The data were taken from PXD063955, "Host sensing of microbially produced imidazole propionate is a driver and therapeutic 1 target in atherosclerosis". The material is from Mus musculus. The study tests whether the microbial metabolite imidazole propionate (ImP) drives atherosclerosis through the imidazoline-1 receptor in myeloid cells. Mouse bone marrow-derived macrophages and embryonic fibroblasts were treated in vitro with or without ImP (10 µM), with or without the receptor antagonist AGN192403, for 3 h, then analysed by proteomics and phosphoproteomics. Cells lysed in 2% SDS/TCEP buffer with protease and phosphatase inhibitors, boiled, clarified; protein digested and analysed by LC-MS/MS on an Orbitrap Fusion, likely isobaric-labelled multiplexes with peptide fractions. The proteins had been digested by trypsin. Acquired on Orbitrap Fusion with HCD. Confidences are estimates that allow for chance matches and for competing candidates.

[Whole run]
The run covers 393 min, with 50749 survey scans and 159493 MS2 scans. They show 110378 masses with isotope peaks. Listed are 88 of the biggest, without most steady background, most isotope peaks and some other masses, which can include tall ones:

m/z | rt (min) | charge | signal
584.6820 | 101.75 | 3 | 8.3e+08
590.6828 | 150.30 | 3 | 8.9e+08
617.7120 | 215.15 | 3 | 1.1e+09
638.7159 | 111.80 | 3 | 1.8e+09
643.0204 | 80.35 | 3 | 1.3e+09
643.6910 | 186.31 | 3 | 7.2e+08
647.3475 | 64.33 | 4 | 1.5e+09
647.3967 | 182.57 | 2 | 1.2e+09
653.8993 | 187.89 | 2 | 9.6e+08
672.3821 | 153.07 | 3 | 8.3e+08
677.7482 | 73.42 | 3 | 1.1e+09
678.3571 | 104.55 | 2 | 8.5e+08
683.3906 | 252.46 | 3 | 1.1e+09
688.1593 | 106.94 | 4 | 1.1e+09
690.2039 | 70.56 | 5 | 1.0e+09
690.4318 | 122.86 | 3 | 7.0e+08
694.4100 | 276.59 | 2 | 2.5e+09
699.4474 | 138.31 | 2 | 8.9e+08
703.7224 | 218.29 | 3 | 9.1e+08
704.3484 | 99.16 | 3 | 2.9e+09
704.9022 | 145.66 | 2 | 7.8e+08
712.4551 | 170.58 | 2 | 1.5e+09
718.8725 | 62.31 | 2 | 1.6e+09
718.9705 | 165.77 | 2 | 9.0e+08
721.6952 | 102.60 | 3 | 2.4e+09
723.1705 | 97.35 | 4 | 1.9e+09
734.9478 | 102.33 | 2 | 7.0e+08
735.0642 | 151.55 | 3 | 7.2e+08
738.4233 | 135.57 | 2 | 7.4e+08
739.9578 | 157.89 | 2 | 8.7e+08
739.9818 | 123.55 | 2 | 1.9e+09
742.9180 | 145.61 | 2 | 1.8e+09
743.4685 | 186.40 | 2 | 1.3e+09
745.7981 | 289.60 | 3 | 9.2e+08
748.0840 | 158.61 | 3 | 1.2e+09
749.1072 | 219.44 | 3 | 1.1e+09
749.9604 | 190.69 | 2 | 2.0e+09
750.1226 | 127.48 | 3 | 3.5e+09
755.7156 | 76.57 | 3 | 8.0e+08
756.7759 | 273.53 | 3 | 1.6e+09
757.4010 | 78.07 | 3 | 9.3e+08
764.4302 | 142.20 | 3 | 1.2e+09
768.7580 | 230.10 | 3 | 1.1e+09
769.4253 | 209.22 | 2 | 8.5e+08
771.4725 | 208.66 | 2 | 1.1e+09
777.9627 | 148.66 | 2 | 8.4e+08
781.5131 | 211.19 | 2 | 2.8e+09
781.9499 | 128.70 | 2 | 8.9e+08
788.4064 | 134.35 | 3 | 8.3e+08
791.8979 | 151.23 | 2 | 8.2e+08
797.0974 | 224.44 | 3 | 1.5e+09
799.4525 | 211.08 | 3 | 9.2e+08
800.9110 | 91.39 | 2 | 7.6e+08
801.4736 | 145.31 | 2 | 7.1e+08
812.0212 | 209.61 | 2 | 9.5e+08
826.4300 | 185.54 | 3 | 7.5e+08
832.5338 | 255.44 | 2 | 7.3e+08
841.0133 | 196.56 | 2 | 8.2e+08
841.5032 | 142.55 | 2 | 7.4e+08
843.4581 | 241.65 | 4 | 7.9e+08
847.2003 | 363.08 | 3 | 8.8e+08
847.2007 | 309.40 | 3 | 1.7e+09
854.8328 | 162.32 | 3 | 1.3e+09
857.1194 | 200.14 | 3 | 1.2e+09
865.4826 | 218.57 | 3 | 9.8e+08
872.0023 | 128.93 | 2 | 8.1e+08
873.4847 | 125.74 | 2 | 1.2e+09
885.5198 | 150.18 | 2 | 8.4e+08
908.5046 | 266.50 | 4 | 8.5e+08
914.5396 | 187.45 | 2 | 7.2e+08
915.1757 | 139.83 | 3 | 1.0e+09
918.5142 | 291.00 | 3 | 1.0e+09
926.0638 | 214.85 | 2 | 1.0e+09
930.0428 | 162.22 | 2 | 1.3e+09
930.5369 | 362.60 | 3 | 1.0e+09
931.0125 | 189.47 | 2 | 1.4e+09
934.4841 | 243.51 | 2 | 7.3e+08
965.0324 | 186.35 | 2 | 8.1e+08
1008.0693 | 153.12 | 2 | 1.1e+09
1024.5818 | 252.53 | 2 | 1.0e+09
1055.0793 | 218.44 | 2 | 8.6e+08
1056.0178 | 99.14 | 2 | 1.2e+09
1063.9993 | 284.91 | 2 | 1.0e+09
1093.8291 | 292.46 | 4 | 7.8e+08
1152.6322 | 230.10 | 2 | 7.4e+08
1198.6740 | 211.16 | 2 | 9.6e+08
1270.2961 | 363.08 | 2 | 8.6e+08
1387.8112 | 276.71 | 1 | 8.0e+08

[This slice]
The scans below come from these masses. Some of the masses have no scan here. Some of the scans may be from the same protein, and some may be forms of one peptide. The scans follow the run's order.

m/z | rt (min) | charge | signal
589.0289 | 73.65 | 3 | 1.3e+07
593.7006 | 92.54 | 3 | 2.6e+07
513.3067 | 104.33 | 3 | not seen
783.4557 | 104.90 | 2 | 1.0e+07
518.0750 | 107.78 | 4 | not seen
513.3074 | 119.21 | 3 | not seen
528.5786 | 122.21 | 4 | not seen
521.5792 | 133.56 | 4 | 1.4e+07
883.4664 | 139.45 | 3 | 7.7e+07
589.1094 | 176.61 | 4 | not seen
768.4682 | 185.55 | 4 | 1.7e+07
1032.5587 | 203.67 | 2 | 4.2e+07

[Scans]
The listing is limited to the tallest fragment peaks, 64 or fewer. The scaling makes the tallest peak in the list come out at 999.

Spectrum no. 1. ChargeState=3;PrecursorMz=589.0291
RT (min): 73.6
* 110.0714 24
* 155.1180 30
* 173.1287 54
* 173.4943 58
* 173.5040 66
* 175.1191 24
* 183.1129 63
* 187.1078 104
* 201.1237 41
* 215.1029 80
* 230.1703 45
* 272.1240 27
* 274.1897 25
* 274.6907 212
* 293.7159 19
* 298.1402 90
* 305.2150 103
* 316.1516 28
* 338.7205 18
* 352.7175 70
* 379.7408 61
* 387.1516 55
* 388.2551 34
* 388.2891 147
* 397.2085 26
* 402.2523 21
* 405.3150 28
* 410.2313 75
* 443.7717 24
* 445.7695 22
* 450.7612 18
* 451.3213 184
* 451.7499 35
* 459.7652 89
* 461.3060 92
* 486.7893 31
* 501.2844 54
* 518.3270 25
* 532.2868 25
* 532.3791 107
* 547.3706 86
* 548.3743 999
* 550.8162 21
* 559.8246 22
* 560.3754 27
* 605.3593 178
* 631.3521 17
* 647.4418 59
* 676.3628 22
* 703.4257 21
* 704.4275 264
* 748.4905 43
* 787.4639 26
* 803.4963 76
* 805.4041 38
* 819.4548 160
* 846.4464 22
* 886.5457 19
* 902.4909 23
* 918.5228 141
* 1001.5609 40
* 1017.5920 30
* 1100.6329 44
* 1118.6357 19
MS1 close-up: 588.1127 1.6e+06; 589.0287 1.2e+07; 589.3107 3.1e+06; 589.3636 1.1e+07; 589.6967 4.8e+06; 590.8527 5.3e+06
Putative peptide: VK[TMTpro]GDVDVTVPK[TMTpro] (confidence 99%)
From: AHNAK nucleoprotein (Ahnak, E9Q616)
Ions assigned: {"int(VT-CO)": 173.13, "int(VT-H2O)": 183.11, "int(DV-CO)": 187.11, "int(VT)": 201.12, "int(DV)": 215.10, "int(GDV)": 272.12, "y2++": 274.69, "int(DVT-H2O)": 298.14, "whole tag": 305.22, "int(DVT)": 316.15, "b4++": 352.72, "int(GDVD)": 387.15, "b5++": 402.25, "b6-H2O++": 450.76, "y1": 451.32, "b6++": 459.77, "b2": 532.38, "y2": 548.37, "b8-H2O++": 550.82, "b8++": 559.82, "int(K[TMTpro]GD)": 605.36, "y3": 647.44, "b4": 704.43, "y4": 748.49, "b5": 803.50, "b6": 918.52, "b7": 1017.59, "b8-H2O": 1100.63, "b8": 1118.64}

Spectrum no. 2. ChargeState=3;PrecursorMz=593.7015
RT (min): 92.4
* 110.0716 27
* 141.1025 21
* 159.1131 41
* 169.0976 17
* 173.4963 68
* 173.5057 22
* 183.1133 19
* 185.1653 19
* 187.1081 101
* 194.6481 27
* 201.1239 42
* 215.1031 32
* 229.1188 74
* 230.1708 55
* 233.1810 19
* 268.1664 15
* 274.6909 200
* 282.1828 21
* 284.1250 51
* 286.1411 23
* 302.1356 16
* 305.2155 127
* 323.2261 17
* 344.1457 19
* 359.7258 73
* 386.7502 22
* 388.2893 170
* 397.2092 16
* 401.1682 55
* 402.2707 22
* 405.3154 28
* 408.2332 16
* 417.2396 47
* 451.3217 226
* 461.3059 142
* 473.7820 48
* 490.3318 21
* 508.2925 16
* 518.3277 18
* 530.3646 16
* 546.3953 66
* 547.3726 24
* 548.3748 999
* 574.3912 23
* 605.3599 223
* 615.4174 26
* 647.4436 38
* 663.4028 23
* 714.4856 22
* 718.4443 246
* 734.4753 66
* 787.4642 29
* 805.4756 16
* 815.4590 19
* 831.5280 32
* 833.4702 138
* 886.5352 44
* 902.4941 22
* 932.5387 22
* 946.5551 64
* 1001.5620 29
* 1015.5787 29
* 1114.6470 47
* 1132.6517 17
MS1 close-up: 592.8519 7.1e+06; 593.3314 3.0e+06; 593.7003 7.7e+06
Putative peptide: IK[TMTpro]GDIDVSVPK[TMTpro] (confidence 99%)
From: AHNAK nucleoprotein (Ahnak, E9Q616)
Ions assigned: {"int(VS-CO)": 159.11, "int(VS-H2O)": 169.10, "int(VS)": 187.11, "int(DI-CO)": 201.12, "int(DV)": 215.10, "int(DI)": 229.12, "y2++": 274.69, "int(DVS-H2O)": 284.13, "int(GDI)": 286.14, "int(DVS)": 302.14, "whole tag": 305.22, "int(DID)": 344.15, "b4++": 359.73, "int(GDID)": 401.17, "y1": 451.32, "b6++": 473.78, "int(K[TMTpro]G)": 490.33, "y2-H2O": 530.36, "b2": 546.40, "y2": 548.37, "int(K[TMTpro]GD)": 605.36, "y3": 647.44, "b4": 718.44, "y4": 734.48, "b5": 831.53, "b6": 946.56, "b8-H2O": 1114.65, "b8": 1132.65}

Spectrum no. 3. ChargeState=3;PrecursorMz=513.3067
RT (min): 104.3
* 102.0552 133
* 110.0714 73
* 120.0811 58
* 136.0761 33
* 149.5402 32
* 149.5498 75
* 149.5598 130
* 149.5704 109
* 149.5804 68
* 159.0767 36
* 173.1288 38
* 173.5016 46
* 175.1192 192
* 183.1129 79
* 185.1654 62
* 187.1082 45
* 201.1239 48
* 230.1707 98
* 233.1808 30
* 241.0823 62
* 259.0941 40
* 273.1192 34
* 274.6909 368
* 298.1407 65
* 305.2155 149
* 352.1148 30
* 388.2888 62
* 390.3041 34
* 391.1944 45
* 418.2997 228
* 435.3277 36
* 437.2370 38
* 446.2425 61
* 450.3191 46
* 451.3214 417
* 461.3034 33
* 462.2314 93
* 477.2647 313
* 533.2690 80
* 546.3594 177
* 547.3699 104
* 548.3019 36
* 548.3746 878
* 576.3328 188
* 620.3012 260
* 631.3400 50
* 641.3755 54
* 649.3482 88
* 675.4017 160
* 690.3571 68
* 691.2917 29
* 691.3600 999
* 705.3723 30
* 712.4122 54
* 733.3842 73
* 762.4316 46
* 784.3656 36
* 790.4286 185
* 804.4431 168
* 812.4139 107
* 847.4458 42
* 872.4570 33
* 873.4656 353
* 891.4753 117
Compared with scan 1, the neutral mass is about 227.17 Da lighter. Shared peaks include scan 1's y1, y2 and y2++. Moved by the same mass: that scan's b4 to 477.26 (b2 here), b5 to 576.33 (b3 here), b6 to 691.36 (b4 here), b7 to 790.43 (b5 here), b8 to 891.48 (b6 here).
Putative peptide: [TMTpro]-GDVDVTVPK[TMTpro] (confidence 99%)
From: AHNAK nucleoprotein (Ahnak, E9Q616)
Ions assigned: {"int(VT-CO)": 173.13, "int(VT-H2O)": 183.11, "int(VT)": 201.12, "y2++": 274.69, "whole tag": 305.22, "y1": 451.32, "b2": 477.26, "y2": 548.37, "b3": 576.33, "b4": 691.36, "a5": 762.43, "b5": 790.43, "b6-H2O": 873.47, "b6": 891.48}

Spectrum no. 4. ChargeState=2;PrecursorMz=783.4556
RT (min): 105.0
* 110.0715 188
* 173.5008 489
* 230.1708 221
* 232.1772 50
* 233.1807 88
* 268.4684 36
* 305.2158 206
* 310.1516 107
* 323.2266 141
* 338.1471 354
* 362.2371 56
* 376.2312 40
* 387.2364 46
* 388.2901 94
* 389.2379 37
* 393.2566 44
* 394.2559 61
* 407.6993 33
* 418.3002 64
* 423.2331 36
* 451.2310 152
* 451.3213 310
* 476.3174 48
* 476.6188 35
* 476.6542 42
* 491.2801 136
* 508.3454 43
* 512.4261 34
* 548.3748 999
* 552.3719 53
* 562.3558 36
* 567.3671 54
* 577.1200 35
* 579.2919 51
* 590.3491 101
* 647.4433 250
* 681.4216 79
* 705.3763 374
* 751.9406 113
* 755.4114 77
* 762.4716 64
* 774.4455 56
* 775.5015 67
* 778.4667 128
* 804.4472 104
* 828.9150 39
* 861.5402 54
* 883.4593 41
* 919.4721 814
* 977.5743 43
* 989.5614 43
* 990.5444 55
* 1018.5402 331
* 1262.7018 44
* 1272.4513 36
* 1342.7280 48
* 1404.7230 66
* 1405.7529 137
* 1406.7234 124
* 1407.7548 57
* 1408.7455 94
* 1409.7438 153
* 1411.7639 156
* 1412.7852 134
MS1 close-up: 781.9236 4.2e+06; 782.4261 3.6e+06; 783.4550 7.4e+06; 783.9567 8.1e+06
Putative peptide: [TMTpro]-GEVDVDVPK[TMTpro] (confidence 99%)
From: AHNAK nucleoprotein (Ahnak, E9Q616)
Ions assigned: {"whole tag": 305.22, "b1": 362.24, "y1": 451.32, "b2": 491.28, "y2": 548.37, "a3": 562.36, "b3": 590.35, "y3": 647.44, "b4": 705.38, "y4": 762.47, "precursor-H2O++": 774.45, "b5": 804.45, "y5": 861.54, "b6": 919.47, "a7": 990.54, "b7": 1018.54}

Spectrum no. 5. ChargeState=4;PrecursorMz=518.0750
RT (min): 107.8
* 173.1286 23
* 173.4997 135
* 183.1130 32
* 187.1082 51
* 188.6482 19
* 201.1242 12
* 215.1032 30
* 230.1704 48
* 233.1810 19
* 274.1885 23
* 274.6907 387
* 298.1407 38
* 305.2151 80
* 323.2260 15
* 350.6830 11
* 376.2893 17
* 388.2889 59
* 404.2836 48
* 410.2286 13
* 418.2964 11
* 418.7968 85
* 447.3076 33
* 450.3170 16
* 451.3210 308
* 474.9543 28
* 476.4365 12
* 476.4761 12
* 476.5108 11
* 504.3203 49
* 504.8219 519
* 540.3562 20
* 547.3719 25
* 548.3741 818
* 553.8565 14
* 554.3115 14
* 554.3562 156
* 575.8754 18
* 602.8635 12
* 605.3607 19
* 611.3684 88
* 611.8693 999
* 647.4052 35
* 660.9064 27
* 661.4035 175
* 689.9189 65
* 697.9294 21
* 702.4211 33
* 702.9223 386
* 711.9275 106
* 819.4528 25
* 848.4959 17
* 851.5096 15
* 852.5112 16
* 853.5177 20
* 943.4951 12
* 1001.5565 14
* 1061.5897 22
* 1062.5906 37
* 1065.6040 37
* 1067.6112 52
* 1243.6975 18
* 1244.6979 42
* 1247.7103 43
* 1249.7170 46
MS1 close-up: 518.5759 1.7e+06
Against scan 1, this peptide measures about 304.21 Da heavier. Shared peaks include scan 1's y1, y2 and y2++. Moved by the same mass, divided by the ion's charge: that scan's b4++ to 504.82, b5++ to 554.36, b6++ to 611.87, b8++ to 711.93.
Putative peptide: [TMTpro]-VK[TMTpro]GDVDVTVPK[TMTpro] (confidence 90%) / [TMTpro]-VK[TMTpro]GDVDVSLPK[TMTpro] (confidence 5%)
More than one peptide fits the precursor and some of the fragments.
From: AHNAK nucleoprotein (Ahnak, E9Q616)
Ions assigned (first sequence): {"int(VT-CO)": 173.13, "int(VT-H2O)": 183.11, "int(DV-CO)": 187.11, "int(VT)": 201.12, "int(DV)": 215.10, "y2++": 274.69, "whole tag": 305.22, "a1": 376.29, "b1": 404.28, "b2++": 418.80, "b3++": 447.31, "y1": 451.32, "b4++": 504.82, "y2": 548.37, "b5++": 554.36, "b6-H2O++": 602.86, "int(K[TMTpro]GD)": 605.36, "b6++": 611.87, "b7++": 661.40, "b8-H2O++": 702.92, "b8++": 711.93}

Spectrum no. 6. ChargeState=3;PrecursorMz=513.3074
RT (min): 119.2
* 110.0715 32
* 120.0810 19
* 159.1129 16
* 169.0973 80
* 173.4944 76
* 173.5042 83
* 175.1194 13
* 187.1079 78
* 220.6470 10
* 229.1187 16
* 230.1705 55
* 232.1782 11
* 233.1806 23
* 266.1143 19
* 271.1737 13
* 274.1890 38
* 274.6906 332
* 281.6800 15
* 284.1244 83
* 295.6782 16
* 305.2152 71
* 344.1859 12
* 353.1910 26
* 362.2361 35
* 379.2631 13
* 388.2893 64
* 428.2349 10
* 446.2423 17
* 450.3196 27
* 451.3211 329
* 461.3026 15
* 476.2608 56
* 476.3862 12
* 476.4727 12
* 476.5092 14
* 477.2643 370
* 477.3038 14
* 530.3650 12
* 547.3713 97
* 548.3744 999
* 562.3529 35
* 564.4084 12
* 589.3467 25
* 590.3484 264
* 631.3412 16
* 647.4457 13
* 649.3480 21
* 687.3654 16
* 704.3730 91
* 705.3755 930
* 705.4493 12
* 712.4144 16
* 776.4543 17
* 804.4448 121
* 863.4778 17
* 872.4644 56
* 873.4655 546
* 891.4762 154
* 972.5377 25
Compared with scan 2, the neutral mass is about 241.18 Da lighter. Shared peaks include that scan's y1, y2, y2++ and y3. Shifted by that mass: scan 2's b4 to 477.26 (b2 here), b5 to 590.35 (b3 here), b6 to 705.38 (b4 here), b8 to 891.48 (b6 here).
Putative peptide: [TMTpro]-GDIDVSVPK[TMTpro] (confidence 99%)
From: AHNAK nucleoprotein (Ahnak, E9Q616)
Ions assigned: {"int(VS-CO)": 159.11, "int(VS-H2O)": 169.10, "int(VS)": 187.11, "int(DI)": 229.12, "y2++": 274.69, "whole tag": 305.22, "b1": 362.24, "y1": 451.32, "b2": 477.26, "y2-H2O": 530.37, "y2": 548.37, "a3": 562.35, "b3": 590.35, "y3": 647.45, "b4-H2O": 687.37, "b4": 705.38, "a5": 776.45, "b5": 804.44, "a6": 863.48, "b6-H2O": 873.47, "b6": 891.48, "b7-H2O": 972.54}

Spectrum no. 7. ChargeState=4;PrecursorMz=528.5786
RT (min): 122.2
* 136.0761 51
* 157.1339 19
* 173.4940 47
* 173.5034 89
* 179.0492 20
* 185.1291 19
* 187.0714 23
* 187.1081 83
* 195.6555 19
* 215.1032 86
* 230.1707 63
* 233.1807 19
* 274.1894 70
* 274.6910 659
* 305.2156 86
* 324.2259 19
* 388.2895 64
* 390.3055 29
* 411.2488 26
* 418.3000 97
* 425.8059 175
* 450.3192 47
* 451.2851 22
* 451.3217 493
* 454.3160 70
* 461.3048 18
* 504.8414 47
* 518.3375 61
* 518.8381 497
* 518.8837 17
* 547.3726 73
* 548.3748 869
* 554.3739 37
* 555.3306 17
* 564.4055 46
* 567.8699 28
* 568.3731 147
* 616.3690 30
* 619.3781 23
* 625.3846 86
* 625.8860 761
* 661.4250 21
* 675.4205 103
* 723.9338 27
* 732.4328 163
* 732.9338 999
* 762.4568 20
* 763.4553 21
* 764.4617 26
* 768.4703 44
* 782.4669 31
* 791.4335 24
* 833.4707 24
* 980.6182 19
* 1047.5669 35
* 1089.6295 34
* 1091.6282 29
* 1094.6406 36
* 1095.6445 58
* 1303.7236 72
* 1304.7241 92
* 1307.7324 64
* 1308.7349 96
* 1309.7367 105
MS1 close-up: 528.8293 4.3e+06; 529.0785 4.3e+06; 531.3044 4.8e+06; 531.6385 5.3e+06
Putative peptide: [TMTpro]-IK[TMTpro]GEVDVDVPK[TMTpro] (confidence 99%)
From: AHNAK nucleoprotein (Ahnak, E9Q616)
Ions assigned: {"int(GE)": 187.07, "int(VD-CO)": 187.11, "int(VD)": 215.10, "y2++": 274.69, "whole tag": 305.22, "y3++": 324.23, "a1": 390.31, "b1": 418.30, "b2++": 425.81, "y1": 451.32, "b3++": 454.32, "b4++": 518.84, "y2": 548.37, "b5++": 568.37, "int(K[TMTpro]GE)": 619.38, "b6++": 625.89, "b7++": 675.42, "b8-H2O++": 723.93, "b8++": 732.93, "b9++": 782.47}

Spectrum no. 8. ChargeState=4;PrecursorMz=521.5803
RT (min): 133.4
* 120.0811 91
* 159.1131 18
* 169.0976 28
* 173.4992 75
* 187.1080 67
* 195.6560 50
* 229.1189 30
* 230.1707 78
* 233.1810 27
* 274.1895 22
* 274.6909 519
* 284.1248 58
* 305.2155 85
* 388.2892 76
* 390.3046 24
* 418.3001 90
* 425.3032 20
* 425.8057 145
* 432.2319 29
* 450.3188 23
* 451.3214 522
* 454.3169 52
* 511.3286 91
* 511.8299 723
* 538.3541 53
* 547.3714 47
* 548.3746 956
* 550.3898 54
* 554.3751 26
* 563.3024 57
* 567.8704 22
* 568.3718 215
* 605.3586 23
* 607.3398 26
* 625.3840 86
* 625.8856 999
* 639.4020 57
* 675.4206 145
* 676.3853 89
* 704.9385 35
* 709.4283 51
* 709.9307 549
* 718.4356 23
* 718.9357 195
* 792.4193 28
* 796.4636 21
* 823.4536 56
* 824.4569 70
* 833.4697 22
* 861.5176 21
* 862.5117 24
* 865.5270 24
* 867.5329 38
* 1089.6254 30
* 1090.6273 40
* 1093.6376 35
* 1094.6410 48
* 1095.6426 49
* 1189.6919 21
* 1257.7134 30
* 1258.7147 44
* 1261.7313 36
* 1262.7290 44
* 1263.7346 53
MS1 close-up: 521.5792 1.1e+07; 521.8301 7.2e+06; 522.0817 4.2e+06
Compared with scan 2, this peptide measures about 304.21 Da heavier. Recurring here: scan 2's y1, y2 and y2++. Shifted by that mass, divided by the ion's charge: that scan's b4++ to 511.83, b6++ to 625.89.
Putative peptide: [TMTpro]-IK[TMTpro]GDIDVSVPK[TMTpro] (confidence 99%)
From: AHNAK nucleoprotein (Ahnak, E9Q616)
Ions assigned: {"int(VS-CO)": 159.11, "int(VS-H2O)": 169.10, "int(VS)": 187.11, "int(DI)": 229.12, "y2++": 274.69, "whole tag": 305.22, "a1": 390.30, "b1": 418.30, "b2++": 425.81, "y1": 451.32, "b3++": 454.32, "b4++": 511.83, "y2": 548.37, "b5++": 568.37, "int(K[TMTpro]GD)": 605.36, "b6++": 625.89, "b7++": 675.42, "b8-H2O++": 709.93, "b8++": 718.94}

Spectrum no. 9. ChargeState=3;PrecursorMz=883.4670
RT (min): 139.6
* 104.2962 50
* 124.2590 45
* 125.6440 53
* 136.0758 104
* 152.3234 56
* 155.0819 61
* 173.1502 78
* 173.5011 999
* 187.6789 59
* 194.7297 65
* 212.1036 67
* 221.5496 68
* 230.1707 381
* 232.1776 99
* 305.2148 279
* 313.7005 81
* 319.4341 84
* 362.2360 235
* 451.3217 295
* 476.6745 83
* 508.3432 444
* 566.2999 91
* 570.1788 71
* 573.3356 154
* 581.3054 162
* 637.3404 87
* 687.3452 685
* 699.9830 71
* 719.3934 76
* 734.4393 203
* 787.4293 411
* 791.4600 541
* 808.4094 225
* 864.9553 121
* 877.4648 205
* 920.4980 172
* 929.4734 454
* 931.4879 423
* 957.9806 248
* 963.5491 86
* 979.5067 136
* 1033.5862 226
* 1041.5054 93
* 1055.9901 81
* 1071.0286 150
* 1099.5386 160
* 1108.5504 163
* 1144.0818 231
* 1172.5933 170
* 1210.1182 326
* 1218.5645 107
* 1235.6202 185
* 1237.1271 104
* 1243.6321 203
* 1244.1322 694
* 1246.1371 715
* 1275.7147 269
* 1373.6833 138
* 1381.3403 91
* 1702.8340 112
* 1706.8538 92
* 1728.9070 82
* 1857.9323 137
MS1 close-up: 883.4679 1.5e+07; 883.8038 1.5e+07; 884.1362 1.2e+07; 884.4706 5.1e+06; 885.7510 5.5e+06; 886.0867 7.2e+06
Putative peptide: [TMTpro]-GPNVDMSRPDIEIEGPEGK[TMTpro] (confidence 99%)
From: AHNAK nucleoprotein (Ahnak, E9Q616)
Ions assigned: {"int(GP)": 155.08, "int(PN)": 212.10, "whole tag": 305.21, "b1": 362.24, "y1": 451.32, "y2": 508.34, "b3": 573.34, "b8++": 581.31, "b10++": 687.35, "y4": 734.44, "b5": 787.43, "y5": 791.46, "b12++": 808.41, "b13++": 864.96, "precursor-H2O+++": 877.46, "y6": 920.50, "b14++": 929.47, "y14++": 931.49, "b15++": 957.98, "y7": 1033.59, "b17++": 1071.03, "b18++": 1099.54, "y18++": 1144.08, "y9": 1275.71, "b10": 1373.68, "b13": 1728.91, "b14": 1857.93}

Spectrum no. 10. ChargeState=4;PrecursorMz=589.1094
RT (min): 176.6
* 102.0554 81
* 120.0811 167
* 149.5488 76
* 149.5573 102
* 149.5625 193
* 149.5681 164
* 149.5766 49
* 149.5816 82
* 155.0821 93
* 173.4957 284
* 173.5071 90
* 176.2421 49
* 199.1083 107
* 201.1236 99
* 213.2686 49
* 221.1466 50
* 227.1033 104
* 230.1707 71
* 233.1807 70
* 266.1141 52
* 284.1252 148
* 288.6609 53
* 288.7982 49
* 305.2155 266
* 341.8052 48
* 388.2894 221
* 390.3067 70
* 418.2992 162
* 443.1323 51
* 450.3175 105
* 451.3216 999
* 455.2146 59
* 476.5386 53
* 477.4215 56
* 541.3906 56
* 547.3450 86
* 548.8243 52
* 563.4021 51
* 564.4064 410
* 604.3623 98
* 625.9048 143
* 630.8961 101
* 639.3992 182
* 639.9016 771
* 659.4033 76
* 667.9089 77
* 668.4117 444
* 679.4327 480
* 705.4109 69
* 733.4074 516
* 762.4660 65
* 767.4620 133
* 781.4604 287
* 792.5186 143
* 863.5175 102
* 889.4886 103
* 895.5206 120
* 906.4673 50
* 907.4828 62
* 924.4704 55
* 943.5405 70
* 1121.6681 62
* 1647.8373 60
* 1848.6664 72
Putative peptide: [TMTpro]-IEGELK[TMTpro]GPELDLK[TMTpro] (confidence 99%)
From: AHNAK nucleoprotein (Ahnak, E9Q616)
Ions assigned: {"immonium E": 102.06, "int(GP)": 155.08, "int(PE-CO)": 199.11, "int(PE)": 227.10, "int(GPE-H2O)": 266.11, "int(GPE)": 284.13, "whole tag": 305.22, "a1": 390.31, "b1": 418.30, "y1": 451.32, "int(PELD)": 455.21, "b2": 547.35, "y2": 564.41, "b3": 604.36, "b6-H2O++": 630.90, "b6++": 639.90, "b7-H2O++": 659.40, "b7++": 668.41, "y3": 679.43, "a4": 705.41, "b4": 733.41, "b9++": 781.46, "y4": 792.52, "b11++": 895.52, "b12-NH3++": 943.54}

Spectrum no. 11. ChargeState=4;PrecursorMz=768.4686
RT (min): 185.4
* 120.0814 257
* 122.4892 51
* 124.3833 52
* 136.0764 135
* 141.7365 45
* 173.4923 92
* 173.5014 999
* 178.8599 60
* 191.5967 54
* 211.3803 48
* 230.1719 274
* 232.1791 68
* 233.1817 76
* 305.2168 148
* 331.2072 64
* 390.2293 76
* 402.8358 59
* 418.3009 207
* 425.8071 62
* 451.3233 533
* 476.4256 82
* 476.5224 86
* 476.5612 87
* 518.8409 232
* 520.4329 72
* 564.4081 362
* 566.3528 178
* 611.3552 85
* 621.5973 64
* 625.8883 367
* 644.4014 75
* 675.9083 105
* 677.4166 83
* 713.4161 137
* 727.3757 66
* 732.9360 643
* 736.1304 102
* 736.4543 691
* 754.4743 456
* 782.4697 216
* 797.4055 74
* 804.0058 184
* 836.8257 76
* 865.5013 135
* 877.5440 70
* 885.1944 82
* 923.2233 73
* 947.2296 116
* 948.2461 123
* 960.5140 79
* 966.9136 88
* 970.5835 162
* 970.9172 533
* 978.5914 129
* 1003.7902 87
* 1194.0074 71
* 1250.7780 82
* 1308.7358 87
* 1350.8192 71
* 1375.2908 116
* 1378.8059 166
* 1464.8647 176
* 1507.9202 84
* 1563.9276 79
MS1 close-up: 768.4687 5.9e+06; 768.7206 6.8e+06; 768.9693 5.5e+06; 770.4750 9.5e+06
Relative to scan 7, the neutral mass is about 959.56 Da heavier. Shared peaks include scan 7's b1, b2++, b4++, b6++, b8++, b9++ and y1. Moved by the same mass, divided by the ion's charge: scan 7's y2++ to 754.47 (y8++ here), y3++ to 804.01 (y9++ here).
Putative peptide: [TMTpro]-IK[TMTpro]GEVDVDVPK[TMTpro]LEGDLK[TMTpro] (confidence 99%)
From: AHNAK nucleoprotein (Ahnak, E9Q616)
Ions assigned: {"whole tag": 305.22, "b1": 418.30, "b2++": 425.81, "y1": 451.32, "b4++": 518.84, "y2": 564.41, "b6++": 625.89, "b8++": 732.94, "b12+++": 736.13, "y4": 736.45, "y8++": 754.47, "b9++": 782.47, "y9++": 804.01, "y5": 865.50, "y16+++": 885.19, "y6": 978.59, "b6": 1250.78, "b8": 1464.86, "b9": 1563.93}

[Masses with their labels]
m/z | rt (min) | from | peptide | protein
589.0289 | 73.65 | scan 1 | VK[TMTpro]GDVDVTVPK[TMTpro] | Ahnak
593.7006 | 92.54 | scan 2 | IK[TMTpro]GDIDVSVPK[TMTpro] | Ahnak
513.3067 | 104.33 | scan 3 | [TMTpro]-GDVDVTVPK[TMTpro] | Ahnak
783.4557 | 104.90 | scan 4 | [TMTpro]-GEVDVDVPK[TMTpro] | Ahnak
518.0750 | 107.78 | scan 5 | [TMTpro]-VK[TMTpro]GDVDVTVPK[TMTpro] | Ahnak
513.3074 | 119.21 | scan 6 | [TMTpro]-GDIDVSVPK[TMTpro] | Ahnak
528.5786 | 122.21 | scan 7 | [TMTpro]-IK[TMTpro]GEVDVDVPK[TMTpro] | Ahnak
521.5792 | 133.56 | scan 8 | [TMTpro]-IK[TMTpro]GDIDVSVPK[TMTpro] | Ahnak
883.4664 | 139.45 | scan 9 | [TMTpro]-GPNVDMSRPDIEIEGPEGK[TMTpro] | Ahnak
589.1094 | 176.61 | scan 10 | [TMTpro]-IEGELK[TMTpro]GPELDLK[TMTpro] | Ahnak
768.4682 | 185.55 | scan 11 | [TMTpro]-IK[TMTpro]GEVDVDVPK[TMTpro]LEGDLK[TMTpro] | Ahnak
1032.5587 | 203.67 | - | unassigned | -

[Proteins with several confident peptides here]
- Scans 1, 2, 3, 4, 5, 6, 7, 8, 9, 10 and 11: 9 peptides of AHNAK nucleoprotein (Ahnak, E9Q616). These scans cover residues 2115-2125, 2310-2333 and 2384-2419 of its 5656 residues.